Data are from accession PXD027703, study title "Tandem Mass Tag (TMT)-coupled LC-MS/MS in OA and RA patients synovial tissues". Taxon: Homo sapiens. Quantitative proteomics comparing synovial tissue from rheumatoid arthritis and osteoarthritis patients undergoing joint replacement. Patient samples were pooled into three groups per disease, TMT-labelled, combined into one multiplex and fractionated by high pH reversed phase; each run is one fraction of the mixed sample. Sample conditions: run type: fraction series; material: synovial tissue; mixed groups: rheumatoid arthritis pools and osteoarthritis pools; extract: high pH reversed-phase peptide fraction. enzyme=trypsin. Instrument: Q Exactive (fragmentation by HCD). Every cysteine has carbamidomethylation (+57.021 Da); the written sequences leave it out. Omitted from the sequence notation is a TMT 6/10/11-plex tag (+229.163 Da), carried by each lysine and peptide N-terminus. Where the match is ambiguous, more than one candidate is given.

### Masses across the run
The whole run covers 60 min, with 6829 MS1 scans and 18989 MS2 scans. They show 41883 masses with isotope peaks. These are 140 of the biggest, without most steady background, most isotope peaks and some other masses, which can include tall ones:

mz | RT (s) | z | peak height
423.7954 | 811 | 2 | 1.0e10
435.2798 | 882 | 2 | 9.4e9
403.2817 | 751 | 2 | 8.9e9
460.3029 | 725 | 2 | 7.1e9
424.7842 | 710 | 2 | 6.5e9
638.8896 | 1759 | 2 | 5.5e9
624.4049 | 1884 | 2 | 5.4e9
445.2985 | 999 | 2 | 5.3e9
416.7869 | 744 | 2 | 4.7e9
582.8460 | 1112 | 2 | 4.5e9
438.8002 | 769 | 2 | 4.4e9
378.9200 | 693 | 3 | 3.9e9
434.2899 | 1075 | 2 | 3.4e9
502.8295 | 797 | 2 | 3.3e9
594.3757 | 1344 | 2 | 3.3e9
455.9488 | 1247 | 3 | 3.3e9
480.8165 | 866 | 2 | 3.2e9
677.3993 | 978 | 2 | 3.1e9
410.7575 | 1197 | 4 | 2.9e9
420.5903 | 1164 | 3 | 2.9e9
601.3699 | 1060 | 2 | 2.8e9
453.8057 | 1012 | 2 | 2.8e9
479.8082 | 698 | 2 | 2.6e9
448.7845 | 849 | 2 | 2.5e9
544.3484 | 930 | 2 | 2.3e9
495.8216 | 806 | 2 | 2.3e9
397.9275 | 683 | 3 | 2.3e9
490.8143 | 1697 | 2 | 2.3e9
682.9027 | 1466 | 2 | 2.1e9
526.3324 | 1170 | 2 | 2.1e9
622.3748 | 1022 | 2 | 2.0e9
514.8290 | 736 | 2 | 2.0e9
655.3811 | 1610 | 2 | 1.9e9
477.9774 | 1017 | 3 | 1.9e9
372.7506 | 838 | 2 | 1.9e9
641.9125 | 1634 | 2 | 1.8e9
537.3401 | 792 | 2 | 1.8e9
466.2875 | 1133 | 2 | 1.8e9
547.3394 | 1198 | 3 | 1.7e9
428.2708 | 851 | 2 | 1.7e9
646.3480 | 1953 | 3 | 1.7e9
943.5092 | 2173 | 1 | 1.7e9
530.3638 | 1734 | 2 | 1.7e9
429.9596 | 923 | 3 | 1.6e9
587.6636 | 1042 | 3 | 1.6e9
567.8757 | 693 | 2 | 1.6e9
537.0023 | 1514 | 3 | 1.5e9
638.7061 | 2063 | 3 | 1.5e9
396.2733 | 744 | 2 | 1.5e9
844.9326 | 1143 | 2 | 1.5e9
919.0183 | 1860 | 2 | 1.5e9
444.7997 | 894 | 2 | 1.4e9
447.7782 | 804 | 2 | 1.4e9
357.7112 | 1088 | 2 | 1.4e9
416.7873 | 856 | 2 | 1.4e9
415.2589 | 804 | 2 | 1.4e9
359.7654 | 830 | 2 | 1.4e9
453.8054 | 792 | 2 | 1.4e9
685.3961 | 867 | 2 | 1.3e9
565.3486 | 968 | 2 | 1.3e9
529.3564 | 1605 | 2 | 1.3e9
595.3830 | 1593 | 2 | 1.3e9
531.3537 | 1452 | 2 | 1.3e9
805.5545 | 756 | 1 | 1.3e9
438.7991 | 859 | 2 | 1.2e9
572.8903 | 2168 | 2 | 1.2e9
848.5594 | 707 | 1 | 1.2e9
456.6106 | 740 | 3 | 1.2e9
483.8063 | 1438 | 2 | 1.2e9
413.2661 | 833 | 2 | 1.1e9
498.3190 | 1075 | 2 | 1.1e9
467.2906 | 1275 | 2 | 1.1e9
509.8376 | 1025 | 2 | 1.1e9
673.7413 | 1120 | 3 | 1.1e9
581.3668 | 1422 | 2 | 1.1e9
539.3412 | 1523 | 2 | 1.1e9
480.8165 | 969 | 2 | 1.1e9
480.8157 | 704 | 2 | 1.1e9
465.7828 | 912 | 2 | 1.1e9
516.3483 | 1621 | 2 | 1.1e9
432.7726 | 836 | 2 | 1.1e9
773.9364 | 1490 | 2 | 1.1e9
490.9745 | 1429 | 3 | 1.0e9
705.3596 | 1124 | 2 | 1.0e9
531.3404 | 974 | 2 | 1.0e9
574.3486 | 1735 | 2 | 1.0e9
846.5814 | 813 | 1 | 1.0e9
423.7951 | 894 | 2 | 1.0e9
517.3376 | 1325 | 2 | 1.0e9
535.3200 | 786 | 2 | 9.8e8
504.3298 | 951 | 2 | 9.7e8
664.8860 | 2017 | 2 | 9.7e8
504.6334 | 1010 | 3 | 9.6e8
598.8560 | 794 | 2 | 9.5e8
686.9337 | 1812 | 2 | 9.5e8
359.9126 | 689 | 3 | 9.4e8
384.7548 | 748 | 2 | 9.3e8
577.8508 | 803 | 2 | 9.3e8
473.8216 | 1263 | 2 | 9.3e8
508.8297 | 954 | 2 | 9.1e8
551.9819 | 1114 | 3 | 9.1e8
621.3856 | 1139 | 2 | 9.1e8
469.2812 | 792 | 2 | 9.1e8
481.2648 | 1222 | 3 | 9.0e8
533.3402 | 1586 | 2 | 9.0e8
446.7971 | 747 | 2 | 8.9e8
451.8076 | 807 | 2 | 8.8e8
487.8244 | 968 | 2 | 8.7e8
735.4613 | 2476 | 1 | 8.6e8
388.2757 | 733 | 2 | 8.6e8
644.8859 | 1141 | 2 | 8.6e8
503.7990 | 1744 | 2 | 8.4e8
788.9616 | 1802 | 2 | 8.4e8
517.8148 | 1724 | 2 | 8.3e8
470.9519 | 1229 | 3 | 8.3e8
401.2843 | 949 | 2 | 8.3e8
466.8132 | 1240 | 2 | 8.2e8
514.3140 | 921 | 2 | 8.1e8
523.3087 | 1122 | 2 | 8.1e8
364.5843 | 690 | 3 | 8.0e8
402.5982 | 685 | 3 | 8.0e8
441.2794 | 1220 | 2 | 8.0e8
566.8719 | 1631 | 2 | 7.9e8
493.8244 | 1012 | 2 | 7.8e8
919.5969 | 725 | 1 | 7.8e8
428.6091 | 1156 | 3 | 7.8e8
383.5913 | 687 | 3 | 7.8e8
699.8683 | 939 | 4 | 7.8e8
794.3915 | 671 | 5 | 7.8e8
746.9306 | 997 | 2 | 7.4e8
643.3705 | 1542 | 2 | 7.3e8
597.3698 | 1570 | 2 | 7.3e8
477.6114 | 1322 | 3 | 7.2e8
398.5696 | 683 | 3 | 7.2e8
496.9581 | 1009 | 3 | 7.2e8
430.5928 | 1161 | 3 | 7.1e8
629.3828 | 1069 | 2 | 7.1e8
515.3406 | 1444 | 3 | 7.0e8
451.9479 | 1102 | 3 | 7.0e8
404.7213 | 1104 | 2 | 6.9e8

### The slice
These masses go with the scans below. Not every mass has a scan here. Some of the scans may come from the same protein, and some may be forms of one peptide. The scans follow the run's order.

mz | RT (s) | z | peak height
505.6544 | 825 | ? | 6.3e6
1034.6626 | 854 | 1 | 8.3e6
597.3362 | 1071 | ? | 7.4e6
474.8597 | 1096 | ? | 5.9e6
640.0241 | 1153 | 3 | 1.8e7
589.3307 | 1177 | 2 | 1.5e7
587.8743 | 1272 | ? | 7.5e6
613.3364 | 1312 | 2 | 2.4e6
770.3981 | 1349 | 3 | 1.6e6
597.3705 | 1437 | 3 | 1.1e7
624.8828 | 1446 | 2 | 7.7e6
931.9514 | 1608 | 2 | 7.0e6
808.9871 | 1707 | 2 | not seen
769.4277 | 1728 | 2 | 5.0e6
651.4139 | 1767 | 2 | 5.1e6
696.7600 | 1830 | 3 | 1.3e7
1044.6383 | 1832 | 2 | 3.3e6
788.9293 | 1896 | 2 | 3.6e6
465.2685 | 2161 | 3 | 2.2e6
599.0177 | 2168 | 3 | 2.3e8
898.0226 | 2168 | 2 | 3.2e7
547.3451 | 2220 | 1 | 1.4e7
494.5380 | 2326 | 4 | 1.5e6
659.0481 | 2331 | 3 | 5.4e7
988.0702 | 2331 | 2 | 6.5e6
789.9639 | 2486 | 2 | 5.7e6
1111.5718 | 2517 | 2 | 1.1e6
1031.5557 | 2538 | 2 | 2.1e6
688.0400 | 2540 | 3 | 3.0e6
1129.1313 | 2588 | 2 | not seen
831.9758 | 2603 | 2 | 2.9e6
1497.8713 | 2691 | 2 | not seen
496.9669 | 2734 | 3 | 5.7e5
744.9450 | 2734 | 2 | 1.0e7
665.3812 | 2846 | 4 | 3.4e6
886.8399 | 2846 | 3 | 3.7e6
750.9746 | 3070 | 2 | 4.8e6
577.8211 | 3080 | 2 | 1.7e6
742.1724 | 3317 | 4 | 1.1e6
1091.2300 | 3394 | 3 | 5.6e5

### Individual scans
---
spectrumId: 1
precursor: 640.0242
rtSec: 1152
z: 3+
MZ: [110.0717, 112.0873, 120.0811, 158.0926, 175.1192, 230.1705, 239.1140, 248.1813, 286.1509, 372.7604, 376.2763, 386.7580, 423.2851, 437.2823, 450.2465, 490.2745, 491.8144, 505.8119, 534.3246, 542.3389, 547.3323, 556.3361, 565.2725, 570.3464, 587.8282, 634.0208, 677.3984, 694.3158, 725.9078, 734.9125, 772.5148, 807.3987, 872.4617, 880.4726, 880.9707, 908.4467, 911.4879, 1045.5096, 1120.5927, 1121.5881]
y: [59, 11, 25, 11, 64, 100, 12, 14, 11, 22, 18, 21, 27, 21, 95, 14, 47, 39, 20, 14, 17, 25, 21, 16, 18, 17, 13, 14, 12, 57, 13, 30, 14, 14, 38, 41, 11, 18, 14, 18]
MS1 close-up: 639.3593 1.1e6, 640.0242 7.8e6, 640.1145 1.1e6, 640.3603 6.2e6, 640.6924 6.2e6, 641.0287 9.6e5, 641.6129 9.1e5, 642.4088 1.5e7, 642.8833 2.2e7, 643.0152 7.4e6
Ions assigned: {"175.1192": "y1", "450.2465": "y3", "565.2725": "y4", "694.3158": "y5", "807.3987": "y6", "908.4467": "y7", "1045.5096": "y8", "772.5148": "b3", "386.7580": "b3(2+)", "437.2823": "b4(2+)", "505.8119": "b5(2+)", "556.3361": "b6(2+)", "677.3984": "b8(2+)", "734.9125": "b9(2+)", "158.0926": "y1-NH3", "286.1509": "y2-NH3", "547.3323": "b6-H2O(2+)", "725.9078": "b9-H2O(2+)", "634.0208": "precursor-H2O(3+)", "239.1140": "int. TH", "110.0717": "imm. H", "112.0873": "imm. R-NH3", "120.0811": "imm. F", "230.1705": "tag ion"}
Candidate sequences:
1. KGQTHTLEDFQR, high

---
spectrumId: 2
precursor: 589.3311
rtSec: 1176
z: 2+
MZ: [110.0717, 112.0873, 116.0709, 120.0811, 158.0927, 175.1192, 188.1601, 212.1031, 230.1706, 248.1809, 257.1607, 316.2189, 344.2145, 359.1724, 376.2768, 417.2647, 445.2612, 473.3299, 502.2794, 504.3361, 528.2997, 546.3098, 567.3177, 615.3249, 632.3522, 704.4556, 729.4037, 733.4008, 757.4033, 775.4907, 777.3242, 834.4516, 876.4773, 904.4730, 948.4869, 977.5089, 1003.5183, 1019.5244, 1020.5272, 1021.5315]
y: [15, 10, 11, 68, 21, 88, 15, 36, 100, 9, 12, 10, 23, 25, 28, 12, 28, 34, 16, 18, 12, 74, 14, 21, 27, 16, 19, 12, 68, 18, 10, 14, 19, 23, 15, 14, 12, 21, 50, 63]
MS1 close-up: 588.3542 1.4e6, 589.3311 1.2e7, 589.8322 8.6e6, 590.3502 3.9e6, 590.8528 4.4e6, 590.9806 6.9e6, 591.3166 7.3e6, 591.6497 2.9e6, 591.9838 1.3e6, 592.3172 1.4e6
Ions assigned: {"175.1192": "y1", "632.3522": "y5", "733.4008": "y6", "834.4516": "y7", "344.2145": "b1", "445.2612": "b2", "546.3098": "b3", "757.4033": "b5", "904.4730": "b6", "158.0927": "y1-NH3", "257.1607": "y2-NH3", "615.3249": "y5-NH3", "528.2997": "b3-H2O", "316.2189": "a1", "417.2647": "a2", "876.4773": "a6", "212.1031": "int. PN", "359.1724": "int. PNF", "112.0873": "imm. R-NH3", "120.0811": "imm. F", "230.1706": "tag ion"}
Candidate sequences:
1. NTTPNFVR, high

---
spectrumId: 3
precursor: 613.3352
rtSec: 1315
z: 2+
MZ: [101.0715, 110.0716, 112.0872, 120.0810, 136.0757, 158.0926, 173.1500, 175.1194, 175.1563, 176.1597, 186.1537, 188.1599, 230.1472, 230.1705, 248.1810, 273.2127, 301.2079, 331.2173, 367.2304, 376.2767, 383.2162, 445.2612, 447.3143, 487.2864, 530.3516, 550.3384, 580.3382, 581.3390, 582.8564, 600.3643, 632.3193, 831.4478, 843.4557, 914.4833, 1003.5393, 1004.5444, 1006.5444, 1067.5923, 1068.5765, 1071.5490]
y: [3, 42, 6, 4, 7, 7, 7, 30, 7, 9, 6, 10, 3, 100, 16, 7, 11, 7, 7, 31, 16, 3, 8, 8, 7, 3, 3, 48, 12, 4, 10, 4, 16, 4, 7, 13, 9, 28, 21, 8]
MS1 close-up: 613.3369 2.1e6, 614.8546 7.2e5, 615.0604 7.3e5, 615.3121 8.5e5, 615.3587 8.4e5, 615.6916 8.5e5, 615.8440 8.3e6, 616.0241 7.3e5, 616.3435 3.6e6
Ions assigned: {"175.1194": "y1", "383.2162": "y3", "301.2079": "b1", "487.2864": "b2", "600.3643": "b3", "843.4557": "b5", "914.4833": "b6", "158.0926": "y1-NH3", "273.2127": "a1", "101.0715": "imm. Q", "110.0716": "imm. H", "112.0872": "imm. R-NH3", "230.1705": "tag ion"}
Candidate sequences:
1. AWLQDAHR, high

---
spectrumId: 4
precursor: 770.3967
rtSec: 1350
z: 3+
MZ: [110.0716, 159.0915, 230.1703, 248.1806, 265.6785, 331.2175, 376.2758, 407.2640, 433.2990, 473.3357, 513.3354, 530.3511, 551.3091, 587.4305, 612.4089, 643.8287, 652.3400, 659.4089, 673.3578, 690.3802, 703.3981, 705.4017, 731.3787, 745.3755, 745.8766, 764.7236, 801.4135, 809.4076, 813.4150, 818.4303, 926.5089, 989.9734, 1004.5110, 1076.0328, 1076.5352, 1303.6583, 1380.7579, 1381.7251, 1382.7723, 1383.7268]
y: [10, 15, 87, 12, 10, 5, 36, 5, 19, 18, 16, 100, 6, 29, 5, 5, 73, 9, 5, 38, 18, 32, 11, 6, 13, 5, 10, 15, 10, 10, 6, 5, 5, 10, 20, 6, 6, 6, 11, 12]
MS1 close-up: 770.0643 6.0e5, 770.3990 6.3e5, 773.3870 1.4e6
Ions assigned: {"376.2758": "y1", "433.2990": "y2", "530.3511": "y3", "265.6785": "y3(2+)", "745.3755": "y11(2+)", "159.0915": "imm. W", "230.1703": "tag ion", "745.8766": "y11(2+)+i"}
Candidate sequences:
1. WISAMEDQ(deam)LRSDDPGK picked at isotope +2, low
2. WISAMEDQLRSDDPGK picked at isotope +3, very low
A deamidated peptide is hard to tell from a heavier isotope of the unmodified one.

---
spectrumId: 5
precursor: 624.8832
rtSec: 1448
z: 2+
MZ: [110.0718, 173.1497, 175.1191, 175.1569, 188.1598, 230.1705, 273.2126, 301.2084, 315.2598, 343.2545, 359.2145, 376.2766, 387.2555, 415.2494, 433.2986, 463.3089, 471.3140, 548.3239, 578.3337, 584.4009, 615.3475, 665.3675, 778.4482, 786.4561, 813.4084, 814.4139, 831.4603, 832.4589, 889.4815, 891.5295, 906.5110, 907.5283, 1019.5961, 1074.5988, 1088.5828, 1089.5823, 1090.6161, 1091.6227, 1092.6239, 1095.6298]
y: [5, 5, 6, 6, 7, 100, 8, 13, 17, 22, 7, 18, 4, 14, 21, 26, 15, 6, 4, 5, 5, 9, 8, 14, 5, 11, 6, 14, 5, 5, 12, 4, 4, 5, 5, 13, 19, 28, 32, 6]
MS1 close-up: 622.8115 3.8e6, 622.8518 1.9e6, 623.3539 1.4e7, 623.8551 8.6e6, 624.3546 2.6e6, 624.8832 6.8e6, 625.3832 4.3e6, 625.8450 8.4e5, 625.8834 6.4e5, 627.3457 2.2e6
Ions assigned: {"376.2766": "y1", "463.3089": "y2", "578.3337": "y3", "665.3675": "y4", "778.4482": "y5", "906.5110": "y6", "343.2545": "b1", "471.3140": "b2", "584.4009": "b3", "786.4561": "b5", "889.4815": "y6-NH3", "315.2598": "a1", "230.1705": "tag ion"}
Candidate sequences:
1. IQLSDSK, high

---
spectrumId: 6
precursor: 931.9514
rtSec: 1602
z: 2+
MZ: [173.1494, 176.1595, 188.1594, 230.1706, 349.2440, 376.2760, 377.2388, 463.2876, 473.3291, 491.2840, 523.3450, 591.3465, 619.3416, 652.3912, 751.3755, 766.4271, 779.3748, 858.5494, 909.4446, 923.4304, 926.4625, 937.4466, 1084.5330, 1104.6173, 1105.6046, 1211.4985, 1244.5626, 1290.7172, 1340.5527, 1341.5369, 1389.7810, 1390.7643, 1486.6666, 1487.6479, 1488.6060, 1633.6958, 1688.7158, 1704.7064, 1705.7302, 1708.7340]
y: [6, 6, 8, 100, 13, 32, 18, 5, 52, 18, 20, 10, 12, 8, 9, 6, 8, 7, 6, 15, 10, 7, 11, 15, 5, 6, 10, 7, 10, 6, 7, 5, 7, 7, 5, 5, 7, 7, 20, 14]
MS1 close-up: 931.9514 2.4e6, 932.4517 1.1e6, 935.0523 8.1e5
Ions assigned: {"376.2760": "y1", "523.3450": "y2", "652.3912": "y3", "766.4271": "y4", "926.4625": "y5", "1084.5330": "y7", "1244.5626": "y8", "1486.6666": "y10", "377.2388": "b1", "491.2840": "b2", "619.3416": "b3", "779.3748": "b4", "937.4466": "b6", "1211.4985": "b8", "1340.5527": "b9", "1487.6479": "b10", "909.4446": "y5-NH3", "349.2440": "a1", "463.2876": "a2", "591.3465": "a3", "751.3755": "a4", "923.4304": "precursor-NH3(2+)", "230.1706": "tag ion"}
Candidate sequences:
1. FNQCGTCNEFK, high

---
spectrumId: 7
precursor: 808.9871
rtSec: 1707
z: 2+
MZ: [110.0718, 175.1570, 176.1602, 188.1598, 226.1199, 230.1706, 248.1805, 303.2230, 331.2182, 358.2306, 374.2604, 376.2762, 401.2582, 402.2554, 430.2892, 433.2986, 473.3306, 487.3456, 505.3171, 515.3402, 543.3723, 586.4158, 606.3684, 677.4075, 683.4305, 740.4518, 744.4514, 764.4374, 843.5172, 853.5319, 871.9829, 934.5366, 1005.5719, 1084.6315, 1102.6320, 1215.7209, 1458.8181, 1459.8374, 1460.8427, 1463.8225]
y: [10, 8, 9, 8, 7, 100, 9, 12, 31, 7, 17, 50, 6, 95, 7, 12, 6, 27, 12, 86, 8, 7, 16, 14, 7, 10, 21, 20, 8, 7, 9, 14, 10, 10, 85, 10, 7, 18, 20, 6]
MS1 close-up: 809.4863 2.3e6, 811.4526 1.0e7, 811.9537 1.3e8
Ions assigned: {"376.2762": "y1", "505.3171": "y2", "606.3684": "y3", "677.4075": "y4", "764.4374": "y5", "934.5366": "y7", "1005.5719": "y8", "1102.6320": "y9", "1215.7209": "y10", "331.2182": "b1", "402.2554": "b2", "515.3402": "b3", "683.4305": "b5", "740.4518": "b6", "853.5319": "b7", "1084.6315": "y9-H2O", "303.2230": "a1", "374.2604": "a2", "487.3456": "a3", "226.1199": "int. PAG", "230.1706": "tag ion"}
Candidate sequences:
1. TALPAGLSATEK, high

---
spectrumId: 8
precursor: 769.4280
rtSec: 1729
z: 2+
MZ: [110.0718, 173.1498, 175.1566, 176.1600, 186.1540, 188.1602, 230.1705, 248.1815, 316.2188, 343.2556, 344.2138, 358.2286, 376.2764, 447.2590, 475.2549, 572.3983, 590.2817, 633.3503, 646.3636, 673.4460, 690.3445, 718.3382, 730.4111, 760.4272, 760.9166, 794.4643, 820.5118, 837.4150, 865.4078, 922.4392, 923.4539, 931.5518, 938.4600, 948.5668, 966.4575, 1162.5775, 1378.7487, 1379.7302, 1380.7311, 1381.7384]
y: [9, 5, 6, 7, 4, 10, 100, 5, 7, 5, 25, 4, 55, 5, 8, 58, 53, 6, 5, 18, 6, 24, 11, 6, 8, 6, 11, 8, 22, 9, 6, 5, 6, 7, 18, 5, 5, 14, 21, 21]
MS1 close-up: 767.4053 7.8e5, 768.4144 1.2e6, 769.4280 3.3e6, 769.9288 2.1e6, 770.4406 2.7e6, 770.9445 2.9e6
Ions assigned: {"376.2764": "y1", "572.3983": "y3", "673.4460": "y4", "820.5118": "y5", "948.5668": "y6", "344.2138": "b1", "475.2549": "b2", "590.2817": "b3", "718.3382": "b4", "865.4078": "b5", "966.4575": "b6", "1162.5775": "b8", "931.5518": "y6-NH3", "316.2188": "a1", "447.2590": "a2", "690.3445": "a4", "837.4150": "a5", "938.4600": "a6", "760.4272": "precursor-H2O(2+)", "760.9166": "precursor-NH3(2+)", "230.1705": "tag ion"}
Candidate sequences:
1. NMDQFTPVK, high

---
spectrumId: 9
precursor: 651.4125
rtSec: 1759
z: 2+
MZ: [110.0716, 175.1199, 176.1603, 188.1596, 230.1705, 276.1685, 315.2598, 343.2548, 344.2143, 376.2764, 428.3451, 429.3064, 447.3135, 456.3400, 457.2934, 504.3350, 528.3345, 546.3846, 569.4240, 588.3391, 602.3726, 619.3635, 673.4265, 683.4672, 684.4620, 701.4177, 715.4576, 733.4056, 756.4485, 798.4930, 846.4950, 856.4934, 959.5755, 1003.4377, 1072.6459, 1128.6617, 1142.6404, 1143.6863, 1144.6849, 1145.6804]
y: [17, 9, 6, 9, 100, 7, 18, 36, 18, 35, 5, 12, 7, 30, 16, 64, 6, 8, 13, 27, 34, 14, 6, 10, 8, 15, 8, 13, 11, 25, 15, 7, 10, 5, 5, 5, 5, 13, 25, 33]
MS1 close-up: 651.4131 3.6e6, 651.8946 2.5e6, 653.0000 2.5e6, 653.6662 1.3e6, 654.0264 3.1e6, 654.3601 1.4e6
Ions assigned: {"376.2764": "y1", "447.3135": "y2", "504.3350": "y3", "619.3635": "y4", "733.4056": "y5", "846.4950": "y6", "959.5755": "y7", "343.2548": "b1", "456.3400": "b2", "569.4240": "b3", "683.4672": "b4", "798.4930": "b5", "429.3064": "y2-H2O", "315.2598": "a1", "428.3451": "a2", "230.1705": "tag ion"}
Candidate sequences:
1. LLLNN(deam)GAK, high

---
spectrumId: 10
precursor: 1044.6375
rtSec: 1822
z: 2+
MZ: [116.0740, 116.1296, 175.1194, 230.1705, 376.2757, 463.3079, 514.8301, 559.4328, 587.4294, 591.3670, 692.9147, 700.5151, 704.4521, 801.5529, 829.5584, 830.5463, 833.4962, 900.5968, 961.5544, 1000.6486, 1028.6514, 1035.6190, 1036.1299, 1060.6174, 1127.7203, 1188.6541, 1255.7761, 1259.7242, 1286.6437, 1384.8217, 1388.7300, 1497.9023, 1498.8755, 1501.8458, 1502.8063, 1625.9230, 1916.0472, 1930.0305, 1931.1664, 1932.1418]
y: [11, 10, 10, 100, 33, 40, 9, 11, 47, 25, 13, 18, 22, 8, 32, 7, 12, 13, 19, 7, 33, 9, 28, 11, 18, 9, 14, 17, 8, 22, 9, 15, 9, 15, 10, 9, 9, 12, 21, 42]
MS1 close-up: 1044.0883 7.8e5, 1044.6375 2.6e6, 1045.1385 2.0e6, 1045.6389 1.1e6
Ions assigned: {"376.2757": "y1", "463.3079": "y2", "591.3670": "y3", "704.4521": "y4", "833.4962": "y5", "961.5544": "y6", "1060.6174": "y7", "1259.7242": "y9", "1501.8458": "y11", "587.4294": "b1", "700.5151": "b2", "829.5584": "b3", "900.5968": "b4", "1028.6514": "b5", "1127.7203": "b6", "1255.7761": "b7", "1384.8217": "b8", "692.9147": "b8(2+)", "1497.9023": "b9", "559.4328": "a1", "801.5529": "a3", "1036.1299": "precursor-NH3(2+)", "230.1705": "tag ion"}
Candidate sequences:
1. KLEAQVQELQSK, high

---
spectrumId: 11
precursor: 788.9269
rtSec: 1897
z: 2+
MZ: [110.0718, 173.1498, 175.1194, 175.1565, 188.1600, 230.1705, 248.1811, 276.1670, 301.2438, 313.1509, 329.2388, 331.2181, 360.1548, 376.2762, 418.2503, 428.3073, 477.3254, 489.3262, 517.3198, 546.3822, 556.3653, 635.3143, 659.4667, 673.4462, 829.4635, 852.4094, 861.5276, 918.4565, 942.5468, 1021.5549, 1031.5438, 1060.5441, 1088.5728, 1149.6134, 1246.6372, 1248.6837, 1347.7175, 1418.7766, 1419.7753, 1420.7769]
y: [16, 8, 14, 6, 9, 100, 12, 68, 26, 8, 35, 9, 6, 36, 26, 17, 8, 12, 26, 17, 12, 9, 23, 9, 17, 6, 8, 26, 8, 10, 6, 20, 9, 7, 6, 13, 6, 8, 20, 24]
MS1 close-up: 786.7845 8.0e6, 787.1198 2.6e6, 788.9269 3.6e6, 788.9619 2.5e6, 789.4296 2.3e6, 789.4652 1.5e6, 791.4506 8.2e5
Ions assigned: {"175.1194": "y1", "276.1670": "y2", "635.3143": "y5", "1060.5441": "y9", "1246.6372": "y11", "331.2181": "b1", "418.2503": "b2", "517.3198": "b3", "829.4635": "b6", "942.5468": "b7", "489.3262": "a3", "313.1509": "int. PTN", "360.1548": "int. PFD", "230.1705": "tag ion"}
Candidate sequences:
1. TSVPTNIPFDTR, high

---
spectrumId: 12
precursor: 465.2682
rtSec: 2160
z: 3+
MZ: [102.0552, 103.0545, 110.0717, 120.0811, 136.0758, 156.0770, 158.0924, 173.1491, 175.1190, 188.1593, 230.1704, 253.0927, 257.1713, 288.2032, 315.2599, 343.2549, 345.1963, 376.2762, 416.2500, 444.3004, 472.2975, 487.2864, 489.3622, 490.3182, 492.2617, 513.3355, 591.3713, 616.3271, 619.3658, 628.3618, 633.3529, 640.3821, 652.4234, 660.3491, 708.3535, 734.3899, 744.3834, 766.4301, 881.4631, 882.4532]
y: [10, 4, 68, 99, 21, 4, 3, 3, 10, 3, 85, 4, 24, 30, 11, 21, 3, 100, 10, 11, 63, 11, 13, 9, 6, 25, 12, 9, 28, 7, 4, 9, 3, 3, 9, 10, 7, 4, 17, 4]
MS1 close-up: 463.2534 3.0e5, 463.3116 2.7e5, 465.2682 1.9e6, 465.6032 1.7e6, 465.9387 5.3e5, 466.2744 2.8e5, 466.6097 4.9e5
Ions assigned: {"376.2762": "y1", "513.3355": "y2", "257.1713": "y2(2+)", "628.3618": "y3", "343.2549": "b1", "472.2975": "b2", "619.3658": "b3", "766.4301": "b4", "881.4631": "b5", "315.2599": "a1", "444.3004": "a2", "591.3713": "a3", "253.0927": "int. DH", "102.0552": "imm. E", "110.0717": "imm. H", "120.0811": "imm. F", "230.1704": "tag ion"}
Candidate sequences:
1. LEFFDHK, high

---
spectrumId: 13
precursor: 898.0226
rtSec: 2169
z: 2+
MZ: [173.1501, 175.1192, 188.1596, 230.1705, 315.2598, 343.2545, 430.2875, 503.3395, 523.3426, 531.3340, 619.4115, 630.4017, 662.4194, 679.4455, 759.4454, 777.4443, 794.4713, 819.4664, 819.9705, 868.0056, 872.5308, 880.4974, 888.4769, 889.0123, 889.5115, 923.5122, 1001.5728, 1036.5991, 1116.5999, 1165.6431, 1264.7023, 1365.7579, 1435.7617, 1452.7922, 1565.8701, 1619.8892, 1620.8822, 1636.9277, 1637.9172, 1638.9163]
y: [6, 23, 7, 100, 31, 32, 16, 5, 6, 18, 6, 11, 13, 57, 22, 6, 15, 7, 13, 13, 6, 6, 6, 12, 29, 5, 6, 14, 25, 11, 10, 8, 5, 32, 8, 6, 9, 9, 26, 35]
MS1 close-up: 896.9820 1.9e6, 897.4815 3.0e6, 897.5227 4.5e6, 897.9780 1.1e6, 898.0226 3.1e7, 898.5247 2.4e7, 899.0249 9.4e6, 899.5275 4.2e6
Ions assigned: {"175.1192": "y1", "679.4455": "y3", "794.4713": "y4", "923.5122": "y5", "1036.5991": "y6", "1165.6431": "y7", "1264.7023": "y8", "1365.7579": "y9", "1452.7922": "y10", "343.2545": "b1", "430.2875": "b2", "531.3340": "b3", "630.4017": "b4", "759.4454": "b5", "872.5308": "b6", "1001.5728": "b7", "1116.5999": "b8", "662.4194": "y3-NH3", "777.4443": "y4-NH3", "1435.7617": "y10-NH3", "315.2598": "a1", "503.3395": "a3", "889.0123": "precursor-H2O(2+)", "889.5115": "precursor-NH3(2+)", "230.1705": "tag ion"}
Candidate sequences:
1. ISTVELEDFKR, high

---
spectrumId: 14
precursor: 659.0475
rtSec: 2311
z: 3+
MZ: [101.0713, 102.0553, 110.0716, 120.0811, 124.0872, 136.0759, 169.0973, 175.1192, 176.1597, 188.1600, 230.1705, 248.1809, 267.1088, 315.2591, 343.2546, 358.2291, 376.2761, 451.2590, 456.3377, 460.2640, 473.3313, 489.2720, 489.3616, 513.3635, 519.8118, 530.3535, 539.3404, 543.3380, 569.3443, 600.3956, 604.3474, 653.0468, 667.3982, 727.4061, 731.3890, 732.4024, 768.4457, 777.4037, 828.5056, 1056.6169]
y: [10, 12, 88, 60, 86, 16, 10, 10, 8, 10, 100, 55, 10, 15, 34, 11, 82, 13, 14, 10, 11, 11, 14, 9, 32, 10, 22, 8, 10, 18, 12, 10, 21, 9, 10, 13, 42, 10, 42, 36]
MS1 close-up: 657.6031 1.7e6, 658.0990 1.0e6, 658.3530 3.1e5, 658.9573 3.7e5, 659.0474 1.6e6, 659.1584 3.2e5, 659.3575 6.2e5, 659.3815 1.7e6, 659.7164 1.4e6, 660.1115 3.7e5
Ions assigned: {"376.2761": "y1", "539.3404": "y2", "667.3982": "y3", "768.4457": "y4", "343.2546": "b1", "456.3377": "b2", "513.3635": "b3", "600.3956": "b4", "604.3474": "b9(2+)", "315.2591": "a1", "653.0468": "precursor-H2O(3+)", "101.0713": "imm. Q", "102.0553": "imm. E", "110.0716": "imm. H", "136.0759": "imm. Y", "230.1705": "tag ion"}
Candidate sequences:
1. LLGSIEIDHTQYK, high

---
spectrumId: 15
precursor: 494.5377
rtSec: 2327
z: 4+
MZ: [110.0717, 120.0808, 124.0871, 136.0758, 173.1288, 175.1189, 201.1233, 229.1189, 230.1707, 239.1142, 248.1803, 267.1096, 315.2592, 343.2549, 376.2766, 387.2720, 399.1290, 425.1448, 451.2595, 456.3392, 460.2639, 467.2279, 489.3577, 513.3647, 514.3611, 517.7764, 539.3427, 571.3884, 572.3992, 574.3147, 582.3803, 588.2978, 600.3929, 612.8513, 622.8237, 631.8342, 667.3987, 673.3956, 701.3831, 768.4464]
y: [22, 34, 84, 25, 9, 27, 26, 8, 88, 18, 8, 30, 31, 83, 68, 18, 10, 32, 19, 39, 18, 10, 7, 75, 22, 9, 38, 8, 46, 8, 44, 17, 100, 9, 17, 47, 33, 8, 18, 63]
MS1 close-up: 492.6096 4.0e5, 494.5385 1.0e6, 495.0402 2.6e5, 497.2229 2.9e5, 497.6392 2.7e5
Same neutral mass as scan 14, at another charge and at about the same time. The peaks in common include that scan's b1, b2, b3, b4, y1, y2, y3 and y4.
Ions assigned: {"376.2766": "y1", "539.3427": "y2", "667.3987": "y3", "768.4464": "y4", "631.8342": "y8(2+)", "343.2549": "b1", "456.3392": "b2", "513.3647": "b3", "600.3929": "b4", "622.8237": "y8-H2O(2+)", "582.3803": "b4-H2O", "315.2592": "a1", "572.3992": "a4", "173.1288": "int. SI-CO", "201.1233": "int. SI", "229.1189": "int. ID", "239.1142": "int. HT", "467.2279": "int. IDHT", "110.0717": "imm. H", "136.0758": "imm. Y", "230.1707": "tag ion"}
Candidate sequences:
1. LLGSIEIDHTQYK, high

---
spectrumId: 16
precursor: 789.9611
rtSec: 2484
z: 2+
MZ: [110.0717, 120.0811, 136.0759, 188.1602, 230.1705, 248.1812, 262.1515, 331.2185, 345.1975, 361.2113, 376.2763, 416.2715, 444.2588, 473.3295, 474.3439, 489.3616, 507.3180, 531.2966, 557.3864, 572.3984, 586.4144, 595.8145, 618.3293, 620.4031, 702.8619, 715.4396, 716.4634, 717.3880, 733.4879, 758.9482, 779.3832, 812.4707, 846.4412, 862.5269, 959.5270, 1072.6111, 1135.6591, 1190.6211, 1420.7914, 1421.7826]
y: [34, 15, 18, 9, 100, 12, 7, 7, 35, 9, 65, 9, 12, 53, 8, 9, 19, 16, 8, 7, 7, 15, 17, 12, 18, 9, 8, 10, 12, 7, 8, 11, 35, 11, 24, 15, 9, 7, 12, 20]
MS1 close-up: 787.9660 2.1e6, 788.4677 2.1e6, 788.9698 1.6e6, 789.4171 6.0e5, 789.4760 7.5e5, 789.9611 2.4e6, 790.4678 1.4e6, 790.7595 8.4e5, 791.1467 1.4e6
Ions assigned: {"376.2763": "y1", "507.3180": "y2", "620.4031": "y3", "733.4879": "y4", "862.5269": "y5", "1135.6591": "y8", "345.1975": "b1", "531.2966": "b3", "618.3293": "b4", "846.4412": "b6", "959.5270": "b7", "1072.6111": "b8", "716.4634": "y4-NH3", "416.2715": "a2", "230.1705": "tag ion"}
Candidate sequences:
1. DVSSVELLMK, high

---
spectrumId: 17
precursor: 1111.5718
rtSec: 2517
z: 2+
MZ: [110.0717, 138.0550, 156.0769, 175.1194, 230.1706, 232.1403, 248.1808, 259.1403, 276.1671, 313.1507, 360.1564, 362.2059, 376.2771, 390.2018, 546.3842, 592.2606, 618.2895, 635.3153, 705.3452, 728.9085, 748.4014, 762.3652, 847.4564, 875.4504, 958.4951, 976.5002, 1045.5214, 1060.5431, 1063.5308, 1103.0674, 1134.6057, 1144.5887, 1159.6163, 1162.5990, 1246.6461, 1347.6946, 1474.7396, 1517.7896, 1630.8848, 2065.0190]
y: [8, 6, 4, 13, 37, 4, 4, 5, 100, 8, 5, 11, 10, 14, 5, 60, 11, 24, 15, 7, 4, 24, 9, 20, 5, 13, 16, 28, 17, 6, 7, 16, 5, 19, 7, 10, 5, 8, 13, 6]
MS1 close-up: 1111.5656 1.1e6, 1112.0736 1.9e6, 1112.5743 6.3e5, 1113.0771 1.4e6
Relative to scan 11, this peptide measures about 645.29 Da heavier. Recurring here: scan 11's y1, y2, y5, y9 and y11. Moved by the same mass: that scan's b1 to 976.5002 (b7 here), b2 to 1063.5308 (b8 here), b3 to 1162.5990 (b9 here), b6 to 1474.7396 (b12 here).
Ions assigned: {"175.1194": "y1", "276.1671": "y2", "635.3153": "y5", "748.4014": "y6", "1060.5431": "y9", "1159.6163": "y10", "1246.6461": "y11", "1347.6946": "y12", "1517.7896": "y14", "1630.8848": "y15", "390.2018": "b1", "592.2606": "b3", "705.3452": "b4", "762.3652": "b5", "875.4504": "b6", "976.5002": "b7", "1063.5308": "b8", "1162.5990": "b9", "1474.7396": "b12", "259.1403": "y2-NH3", "618.2895": "y5-NH3", "958.4951": "b7-H2O", "1045.5214": "b8-H2O", "1144.5887": "b9-H2O", "362.2059": "a1", "847.4564": "a6", "1134.6057": "a9", "1103.0674": "precursor-NH3(2+)", "313.1507": "int. PTN", "360.1564": "int. PFD", "230.1706": "tag ion"}
Candidate sequences:
1. CSDLGLTSVPTNIPFDTR, high

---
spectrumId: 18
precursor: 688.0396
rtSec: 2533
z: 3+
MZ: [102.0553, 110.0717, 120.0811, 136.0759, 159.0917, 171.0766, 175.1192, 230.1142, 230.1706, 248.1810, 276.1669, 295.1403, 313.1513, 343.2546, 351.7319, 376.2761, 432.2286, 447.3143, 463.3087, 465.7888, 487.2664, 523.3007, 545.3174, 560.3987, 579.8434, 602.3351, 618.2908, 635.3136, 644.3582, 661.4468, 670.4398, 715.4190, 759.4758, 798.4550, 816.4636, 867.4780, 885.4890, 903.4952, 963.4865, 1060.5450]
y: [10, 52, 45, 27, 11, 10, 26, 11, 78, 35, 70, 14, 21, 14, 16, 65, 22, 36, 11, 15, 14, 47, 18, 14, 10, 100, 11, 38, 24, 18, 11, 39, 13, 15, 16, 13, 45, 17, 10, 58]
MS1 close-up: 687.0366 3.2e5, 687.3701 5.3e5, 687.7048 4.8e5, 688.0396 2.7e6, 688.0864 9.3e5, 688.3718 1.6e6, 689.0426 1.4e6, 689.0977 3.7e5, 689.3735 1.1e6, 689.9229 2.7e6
Against scan 17, this peptide measures about 160.03 Da lighter. Recurring here: that scan's y1, y2, y5 and y9. Moved by the same mass: that scan's b3 to 432.2286 (b2 here), b4 to 545.3174 (b3 here), b5 to 602.3351 (b4 here), b6 to 715.4190 (b5 here), b7 to 816.4636 (b6 here).
Ions assigned: {"175.1192": "y1", "276.1669": "y2", "635.3136": "y5", "963.4865": "y8", "1060.5450": "y9", "432.2286": "b2", "545.3174": "b3", "602.3351": "b4", "715.4190": "b5", "816.4636": "b6", "903.4952": "b7", "618.2908": "y5-NH3", "798.4550": "b6-H2O", "885.4890": "b7-H2O", "295.1403": "int. PTN-H2O", "313.1513": "int. PTN", "120.0811": "imm. F", "230.1706": "tag ion"}
Candidate sequences:
1. SDLGLTSVPTNIPFDTR, high

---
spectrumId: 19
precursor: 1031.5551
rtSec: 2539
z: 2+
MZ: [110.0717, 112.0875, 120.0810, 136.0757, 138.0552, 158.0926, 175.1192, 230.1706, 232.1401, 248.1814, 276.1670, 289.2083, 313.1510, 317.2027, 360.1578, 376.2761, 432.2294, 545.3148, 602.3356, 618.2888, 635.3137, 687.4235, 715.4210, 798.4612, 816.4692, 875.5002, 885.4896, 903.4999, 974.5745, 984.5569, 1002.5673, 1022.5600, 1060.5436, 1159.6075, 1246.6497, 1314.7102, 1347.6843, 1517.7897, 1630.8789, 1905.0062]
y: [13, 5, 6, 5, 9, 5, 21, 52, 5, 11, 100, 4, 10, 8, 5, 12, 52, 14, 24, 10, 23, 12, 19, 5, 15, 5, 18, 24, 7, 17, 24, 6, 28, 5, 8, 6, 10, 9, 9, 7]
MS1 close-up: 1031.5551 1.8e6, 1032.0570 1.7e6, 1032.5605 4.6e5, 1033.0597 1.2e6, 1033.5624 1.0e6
The same neutral mass as scan 18, at another charge and at about the same time. Shared peaks include scan 18's b4, b5, b6, b7, y1, y2, y5 and y9.
Ions assigned: {"175.1192": "y1", "276.1670": "y2", "635.3137": "y5", "1060.5436": "y9", "1159.6075": "y10", "1246.6497": "y11", "1347.6843": "y12", "1517.7897": "y14", "1630.8789": "y15", "317.2027": "b1", "432.2294": "b2", "545.3148": "b3", "602.3356": "b4", "715.4210": "b5", "816.4692": "b6", "903.4999": "b7", "1002.5673": "b8", "1314.7102": "b11", "158.0926": "y1-NH3", "618.2888": "y5-NH3", "798.4612": "b6-H2O", "885.4896": "b7-H2O", "984.5569": "b8-H2O", "289.2083": "a1", "687.4235": "a5", "875.5002": "a7", "974.5745": "a8", "1022.5600": "precursor-H2O(2+)", "313.1510": "int. PTN", "360.1578": "int. PFD", "112.0875": "imm. R-NH3", "120.0810": "imm. F", "230.1706": "tag ion"}
Candidate sequences:
1. SDLGLTSVPTNIPFDTR, high

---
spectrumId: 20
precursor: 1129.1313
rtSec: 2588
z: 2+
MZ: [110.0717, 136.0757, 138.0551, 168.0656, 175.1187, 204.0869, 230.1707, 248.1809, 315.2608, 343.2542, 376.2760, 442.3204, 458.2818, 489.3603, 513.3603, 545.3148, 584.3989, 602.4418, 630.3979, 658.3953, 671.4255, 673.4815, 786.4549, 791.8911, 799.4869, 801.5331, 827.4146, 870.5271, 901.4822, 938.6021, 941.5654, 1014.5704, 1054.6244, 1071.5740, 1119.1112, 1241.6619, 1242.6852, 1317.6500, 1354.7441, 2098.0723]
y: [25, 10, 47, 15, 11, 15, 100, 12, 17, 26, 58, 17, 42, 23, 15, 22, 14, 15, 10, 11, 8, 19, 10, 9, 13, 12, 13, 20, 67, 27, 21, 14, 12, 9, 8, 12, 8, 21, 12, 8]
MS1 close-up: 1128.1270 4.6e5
Ions assigned: {"376.2760": "y1", "489.3603": "y2", "602.4418": "y3", "673.4815": "y4", "801.5331": "y5", "938.6021": "y6", "343.2542": "b1", "458.2818": "b2", "545.3148": "b3", "658.3953": "b4", "786.4549": "b5", "901.4822": "b6", "1014.5704": "b7", "1071.5740": "b8", "1317.6500": "b10", "791.8911": "b12(2+)", "827.4146": "b13(2+)", "315.2608": "a1", "1119.1112": "precursor-H2O(2+)", "110.0717": "imm. H", "230.1707": "tag ion"}
Candidate sequences:
1. LDSLQDIGMDHQALLK picked at isotope +2, high

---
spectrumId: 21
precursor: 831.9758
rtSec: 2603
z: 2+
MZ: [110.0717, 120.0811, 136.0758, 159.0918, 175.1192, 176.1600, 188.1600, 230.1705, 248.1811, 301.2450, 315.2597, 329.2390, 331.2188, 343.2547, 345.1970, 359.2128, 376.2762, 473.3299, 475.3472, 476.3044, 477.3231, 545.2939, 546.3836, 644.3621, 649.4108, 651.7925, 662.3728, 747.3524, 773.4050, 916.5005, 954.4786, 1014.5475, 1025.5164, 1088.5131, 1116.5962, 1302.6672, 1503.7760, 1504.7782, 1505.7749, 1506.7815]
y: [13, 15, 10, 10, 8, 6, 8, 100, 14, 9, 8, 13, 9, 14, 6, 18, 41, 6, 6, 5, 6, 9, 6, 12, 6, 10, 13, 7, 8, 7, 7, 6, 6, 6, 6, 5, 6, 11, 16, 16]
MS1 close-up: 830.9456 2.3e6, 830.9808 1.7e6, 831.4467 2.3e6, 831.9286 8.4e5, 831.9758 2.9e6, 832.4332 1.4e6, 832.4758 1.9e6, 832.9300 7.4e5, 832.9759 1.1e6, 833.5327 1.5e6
Ions assigned: {"376.2762": "y1", "477.3231": "y2", "649.4108": "y4", "343.2547": "b1", "644.3621": "b3", "773.4050": "b4", "1014.5475": "b6", "315.2597": "a1", "159.0918": "imm. W", "230.1705": "tag ion"}
Candidate sequences:
1. LWDELQATTK, high

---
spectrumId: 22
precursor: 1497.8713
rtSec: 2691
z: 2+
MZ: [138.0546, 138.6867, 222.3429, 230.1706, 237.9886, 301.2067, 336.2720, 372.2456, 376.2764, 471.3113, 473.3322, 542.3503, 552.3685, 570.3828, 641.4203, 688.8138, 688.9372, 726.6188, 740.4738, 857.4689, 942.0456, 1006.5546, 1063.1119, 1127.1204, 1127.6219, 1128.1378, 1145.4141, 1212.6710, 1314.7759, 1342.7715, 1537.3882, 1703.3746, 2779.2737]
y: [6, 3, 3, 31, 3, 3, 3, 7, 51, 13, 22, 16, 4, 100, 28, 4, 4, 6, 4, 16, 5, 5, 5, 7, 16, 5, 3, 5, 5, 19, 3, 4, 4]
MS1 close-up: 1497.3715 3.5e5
Ions assigned: {"376.2764": "y1", "473.3322": "y2", "570.3828": "y3", "641.4203": "y4", "740.4738": "y5", "301.2067": "b1", "372.2456": "b2", "471.3113": "b3", "542.3503": "b4", "857.4689": "b6", "1342.7715": "b9", "1127.1204": "b17(2+)", "552.3685": "y3-H2O", "230.1706": "tag ion", "1127.6219": "b17(2+)+i"}
Candidate sequences:
1. AAVAWEAGKPLSIEEIEVAPPK picked at isotope +2, high

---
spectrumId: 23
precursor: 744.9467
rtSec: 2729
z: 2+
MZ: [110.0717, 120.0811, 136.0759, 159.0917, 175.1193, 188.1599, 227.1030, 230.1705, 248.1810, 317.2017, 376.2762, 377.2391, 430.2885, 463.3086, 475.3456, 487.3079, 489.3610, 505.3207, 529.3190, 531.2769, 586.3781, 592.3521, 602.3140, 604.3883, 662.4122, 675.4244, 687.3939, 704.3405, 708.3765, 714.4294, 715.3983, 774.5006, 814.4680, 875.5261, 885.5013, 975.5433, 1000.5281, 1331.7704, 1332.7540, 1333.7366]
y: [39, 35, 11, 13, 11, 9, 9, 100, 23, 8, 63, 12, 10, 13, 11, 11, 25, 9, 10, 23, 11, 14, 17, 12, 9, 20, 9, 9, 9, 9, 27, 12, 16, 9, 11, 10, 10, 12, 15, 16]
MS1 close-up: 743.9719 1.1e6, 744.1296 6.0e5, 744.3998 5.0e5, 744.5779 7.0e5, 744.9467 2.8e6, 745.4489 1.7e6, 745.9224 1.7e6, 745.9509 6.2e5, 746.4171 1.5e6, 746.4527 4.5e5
Ions assigned: {"376.2762": "y1", "475.3456": "y2", "604.3883": "y3", "675.4244": "y4", "774.5006": "y5", "531.2769": "b2", "602.3140": "b3", "715.3983": "b4", "814.4680": "b5", "885.5013": "b6", "586.3781": "y3-H2O", "159.0917": "imm. W", "230.1705": "tag ion"}
Candidate sequences:
1. WDAIVAEVK, high

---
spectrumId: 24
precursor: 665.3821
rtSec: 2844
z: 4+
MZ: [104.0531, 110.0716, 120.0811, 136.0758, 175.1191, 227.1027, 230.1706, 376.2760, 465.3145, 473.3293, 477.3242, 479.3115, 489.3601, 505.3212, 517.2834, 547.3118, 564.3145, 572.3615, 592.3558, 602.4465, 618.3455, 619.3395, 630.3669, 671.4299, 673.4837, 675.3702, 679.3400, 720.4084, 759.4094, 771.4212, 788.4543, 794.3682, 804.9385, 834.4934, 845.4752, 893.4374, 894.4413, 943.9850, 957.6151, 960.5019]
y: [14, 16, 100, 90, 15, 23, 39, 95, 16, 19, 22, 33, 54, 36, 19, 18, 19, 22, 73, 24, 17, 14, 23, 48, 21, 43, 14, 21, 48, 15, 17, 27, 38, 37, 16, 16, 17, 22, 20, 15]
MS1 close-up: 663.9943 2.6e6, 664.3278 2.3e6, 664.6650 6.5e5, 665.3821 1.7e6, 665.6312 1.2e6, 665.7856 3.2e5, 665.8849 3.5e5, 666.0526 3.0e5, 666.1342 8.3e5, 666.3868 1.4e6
Ions assigned: {"376.2760": "y1", "489.3601": "y2", "602.4465": "y3", "673.4837": "y4", "957.6151": "b5", "479.3115": "b5(2+)", "592.3558": "b7(2+)", "804.9385": "b10(2+)", "943.9850": "b12(2+)", "227.1027": "int. PE", "120.0811": "imm. F", "136.0758": "imm. Y", "230.1706": "tag ion"}
Candidate sequences:
1. KEAGIPEFYDYDVALIK, high
Probably co-isolated: ATVAVYLESLQDTK [z=3] - y2 477.3242, b4 572.3615, b5 671.4299, y4 720.4084, b6 834.4934

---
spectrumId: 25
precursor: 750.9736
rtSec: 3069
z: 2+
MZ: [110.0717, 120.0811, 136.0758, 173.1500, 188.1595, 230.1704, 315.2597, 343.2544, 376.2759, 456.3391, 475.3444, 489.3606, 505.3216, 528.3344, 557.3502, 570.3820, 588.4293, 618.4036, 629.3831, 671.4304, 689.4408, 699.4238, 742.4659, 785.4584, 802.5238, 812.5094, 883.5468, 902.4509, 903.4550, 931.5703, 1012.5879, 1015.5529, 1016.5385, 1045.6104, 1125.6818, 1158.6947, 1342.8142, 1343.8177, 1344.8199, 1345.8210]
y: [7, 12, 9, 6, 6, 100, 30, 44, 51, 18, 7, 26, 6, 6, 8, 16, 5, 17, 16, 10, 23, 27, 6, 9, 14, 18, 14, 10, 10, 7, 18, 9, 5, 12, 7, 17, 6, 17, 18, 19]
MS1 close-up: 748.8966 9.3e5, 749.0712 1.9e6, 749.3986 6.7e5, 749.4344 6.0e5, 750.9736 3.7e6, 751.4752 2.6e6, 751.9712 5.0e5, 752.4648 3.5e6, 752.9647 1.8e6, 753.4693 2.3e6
Ions assigned: {"376.2759": "y1", "489.3606": "y2", "618.4036": "y3", "689.4408": "y4", "802.5238": "y5", "931.5703": "y6", "1045.6104": "y7", "1158.6947": "y8", "343.2544": "b1", "456.3391": "b2", "570.3820": "b3", "699.4238": "b4", "812.5094": "b5", "883.5468": "b6", "1012.5879": "b7", "1125.6818": "b8", "671.4304": "y4-H2O", "315.2597": "a1", "742.4659": "precursor-NH3(2+)", "230.1704": "tag ion"}
Candidate sequences:
1. ILNELAELK, high

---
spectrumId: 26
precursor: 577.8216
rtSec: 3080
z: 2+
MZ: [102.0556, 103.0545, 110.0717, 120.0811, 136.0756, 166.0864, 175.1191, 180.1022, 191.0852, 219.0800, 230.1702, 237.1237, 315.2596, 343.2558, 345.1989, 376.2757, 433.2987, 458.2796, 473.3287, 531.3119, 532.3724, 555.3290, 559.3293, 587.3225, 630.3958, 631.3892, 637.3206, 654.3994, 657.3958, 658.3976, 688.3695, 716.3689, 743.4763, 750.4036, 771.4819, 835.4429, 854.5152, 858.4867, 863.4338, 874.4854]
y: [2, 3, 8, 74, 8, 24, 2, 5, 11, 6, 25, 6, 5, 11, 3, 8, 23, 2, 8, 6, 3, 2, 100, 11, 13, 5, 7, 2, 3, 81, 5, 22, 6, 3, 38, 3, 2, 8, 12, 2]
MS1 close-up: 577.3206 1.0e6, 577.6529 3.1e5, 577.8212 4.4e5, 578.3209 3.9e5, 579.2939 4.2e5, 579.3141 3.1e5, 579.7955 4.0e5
Ions assigned: {"166.0864": "y1", "237.1237": "y2", "343.2558": "b1", "559.3293": "b3", "658.3976": "b4", "771.4819": "b5", "854.5152": "b6-CH4SO", "315.2596": "a1", "191.0852": "int. M(ox)A-CO", "219.0800": "int. M(ox)A", "120.0811": "imm. F", "230.1702": "tag ion"}
Candidate sequences:
1. ITDVIM(ox)AF, high

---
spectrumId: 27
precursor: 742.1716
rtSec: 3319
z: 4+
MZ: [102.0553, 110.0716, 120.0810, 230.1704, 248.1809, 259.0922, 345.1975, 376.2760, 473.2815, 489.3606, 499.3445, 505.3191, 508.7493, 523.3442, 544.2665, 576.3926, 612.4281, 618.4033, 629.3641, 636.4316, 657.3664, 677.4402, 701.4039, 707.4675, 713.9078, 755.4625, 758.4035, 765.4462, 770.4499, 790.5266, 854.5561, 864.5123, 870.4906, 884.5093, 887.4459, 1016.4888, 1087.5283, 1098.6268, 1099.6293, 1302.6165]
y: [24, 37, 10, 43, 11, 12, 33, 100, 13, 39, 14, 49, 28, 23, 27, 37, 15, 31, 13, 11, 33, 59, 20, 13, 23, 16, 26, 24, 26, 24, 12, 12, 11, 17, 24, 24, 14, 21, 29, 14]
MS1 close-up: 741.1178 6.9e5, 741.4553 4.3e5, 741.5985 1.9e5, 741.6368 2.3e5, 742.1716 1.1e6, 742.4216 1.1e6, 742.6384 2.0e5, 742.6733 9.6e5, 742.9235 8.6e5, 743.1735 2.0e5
Ions assigned: {"376.2760": "y1", "505.3191": "y2", "618.4033": "y3", "755.4625": "y4", "870.4906": "y5", "345.1975": "b1", "473.2815": "b4(2+)", "657.3664": "b8(2+)", "713.9078": "b9(2+)", "770.4499": "b10(2+)", "884.5093": "b12(2+)", "102.0553": "imm. E", "110.0716": "imm. H", "230.1704": "tag ion"}
Candidate sequences:
1. N(deam)GWKPVGDLLIDSLQDHIEK, high

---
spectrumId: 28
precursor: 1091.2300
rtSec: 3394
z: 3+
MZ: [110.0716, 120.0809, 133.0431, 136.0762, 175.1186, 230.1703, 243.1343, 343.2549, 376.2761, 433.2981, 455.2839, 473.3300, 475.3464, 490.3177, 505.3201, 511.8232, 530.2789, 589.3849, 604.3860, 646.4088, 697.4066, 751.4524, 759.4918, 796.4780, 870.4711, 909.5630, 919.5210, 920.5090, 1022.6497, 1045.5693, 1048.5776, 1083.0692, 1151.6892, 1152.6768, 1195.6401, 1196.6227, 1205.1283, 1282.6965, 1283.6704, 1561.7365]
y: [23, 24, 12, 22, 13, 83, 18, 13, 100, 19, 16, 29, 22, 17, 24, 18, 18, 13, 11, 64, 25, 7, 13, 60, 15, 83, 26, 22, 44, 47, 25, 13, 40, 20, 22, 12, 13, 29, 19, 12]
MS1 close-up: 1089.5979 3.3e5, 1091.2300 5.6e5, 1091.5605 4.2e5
Ions assigned: {"376.2761": "y1", "475.3464": "y2", "589.3849": "y3", "646.4088": "y4", "759.4918": "y5", "919.5210": "y6", "1048.5776": "y7", "1195.6401": "y8", "697.4066": "b4", "796.4780": "b5", "909.5630": "b6", "1022.6497": "b7", "1151.6892": "b8", "243.1343": "int. IE", "455.2839": "int. EVLI", "120.0809": "imm. F", "133.0431": "imm. C(cam)", "136.0762": "imm. Y", "230.1703": "tag ion"}
Candidate sequences:
1. PIQEVLIEMTDGGVDYSFECIGNVK, high

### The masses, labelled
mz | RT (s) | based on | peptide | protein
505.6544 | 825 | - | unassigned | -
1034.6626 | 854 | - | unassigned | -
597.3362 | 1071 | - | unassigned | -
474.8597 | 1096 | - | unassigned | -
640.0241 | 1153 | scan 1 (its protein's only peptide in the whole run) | KGQTHTLEDFQR | HSD17B10 (rests on one peptide)
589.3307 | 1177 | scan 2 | NTTPNFVR | MYH11
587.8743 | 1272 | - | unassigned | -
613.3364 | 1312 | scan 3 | AWLQDAHR | SPTB
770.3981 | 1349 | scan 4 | WISAMEDQ(deam)LRSDDPGK picked at isotope +2 (only a guess) | SPTB, if the peptide is right
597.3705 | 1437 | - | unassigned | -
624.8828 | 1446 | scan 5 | IQLSDSK | MYH11
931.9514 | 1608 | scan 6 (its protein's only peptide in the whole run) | FNQCGTCNEFK | CTSZ (rests on one peptide)
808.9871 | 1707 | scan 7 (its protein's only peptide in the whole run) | TALPAGLSATEK | CCDC93 (rests on one peptide)
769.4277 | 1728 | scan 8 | NMDQFTPVK | CAPZA1
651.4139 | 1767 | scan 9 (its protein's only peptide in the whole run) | LLLNN(deam)GAK | AKR1B1 (rests on one peptide)
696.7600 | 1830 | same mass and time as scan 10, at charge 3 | KLEAQVQELQSK | MYH11
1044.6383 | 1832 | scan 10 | KLEAQVQELQSK | MYH11
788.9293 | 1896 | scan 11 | TSVPTNIPFDTR | ASPN
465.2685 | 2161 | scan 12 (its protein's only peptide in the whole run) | LEFFDHK | DOK1 (rests on one peptide)
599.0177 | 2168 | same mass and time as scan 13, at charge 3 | ISTVELEDFKR | ASPN
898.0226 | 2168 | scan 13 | ISTVELEDFKR | ASPN
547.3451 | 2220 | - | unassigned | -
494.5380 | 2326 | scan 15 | LLGSIEIDHTQYK | MYH4
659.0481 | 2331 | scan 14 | LLGSIEIDHTQYK | MYH4
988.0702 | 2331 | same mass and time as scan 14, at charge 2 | LLGSIEIDHTQYK | MYH4
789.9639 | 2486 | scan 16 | DVSSVELLMK | SPTB
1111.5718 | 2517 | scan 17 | CSDLGLTSVPTNIPFDTR | ASPN
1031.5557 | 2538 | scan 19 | SDLGLTSVPTNIPFDTR | ASPN
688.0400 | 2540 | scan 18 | SDLGLTSVPTNIPFDTR | ASPN
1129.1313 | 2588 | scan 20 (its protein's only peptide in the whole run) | LDSLQDIGMDHQALLK picked at isotope +2 | NUCB2 (rests on one peptide)
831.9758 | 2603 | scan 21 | LWDELQATTK | SPTB
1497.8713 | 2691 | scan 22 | AAVAWEAGKPLSIEEIEVAPPK picked at isotope +2 | ADH5
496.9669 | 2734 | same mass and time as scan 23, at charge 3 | WDAIVAEVK | UTRN
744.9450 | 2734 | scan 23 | WDAIVAEVK | UTRN
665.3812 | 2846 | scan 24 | KEAGIPEFYDYDVALIK | CFB
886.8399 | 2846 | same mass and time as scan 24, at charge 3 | KEAGIPEFYDYDVALIK | CFB
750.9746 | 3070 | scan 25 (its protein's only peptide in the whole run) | ILNELAELK | DIAPH2 (rests on one peptide)
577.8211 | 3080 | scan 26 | ITDVIM(ox)AF | MYH11
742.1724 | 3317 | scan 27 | N(deam)GWKPVGDLLIDSLQDHIEK | UTRN
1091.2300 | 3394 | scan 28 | PIQEVLIEMTDGGVDYSFECIGNVK | ADH5

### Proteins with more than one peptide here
- Scans 2, 5, 10 and 26: 4 peptides of Myosin-11 (MYH11, P35749). These scans cover residues 670-677, 786-793, 1256-1267 and 1371-1377 of its 1972 residues.
- Scans 3, 16 and 21: 3 peptides of Spectrin beta chain, erythrocytic (SPTB, P11277). These scans cover residues 757-764, 1360-1369 and 1934-1943 of its 2137 residues. Scan 4 may belong here too.
- Scans 11, 13, 17, 18 and 19: 4 peptides of Asporin (ASPN, Q9BXN1). These scans cover residues 88-105 and 253-263 of its 380 residues.
- Scans 22 and 28: 2 peptides of Alcohol dehydrogenase class-3 (ADH5, P11766). These scans cover residues 10-31 and 249-273 of its 374 residues.
- Scans 23 and 27: 2 peptides of Utrophin (UTRN, P46939). These scans cover residues 2065-2073 and 2715-2734 of its 3433 residues.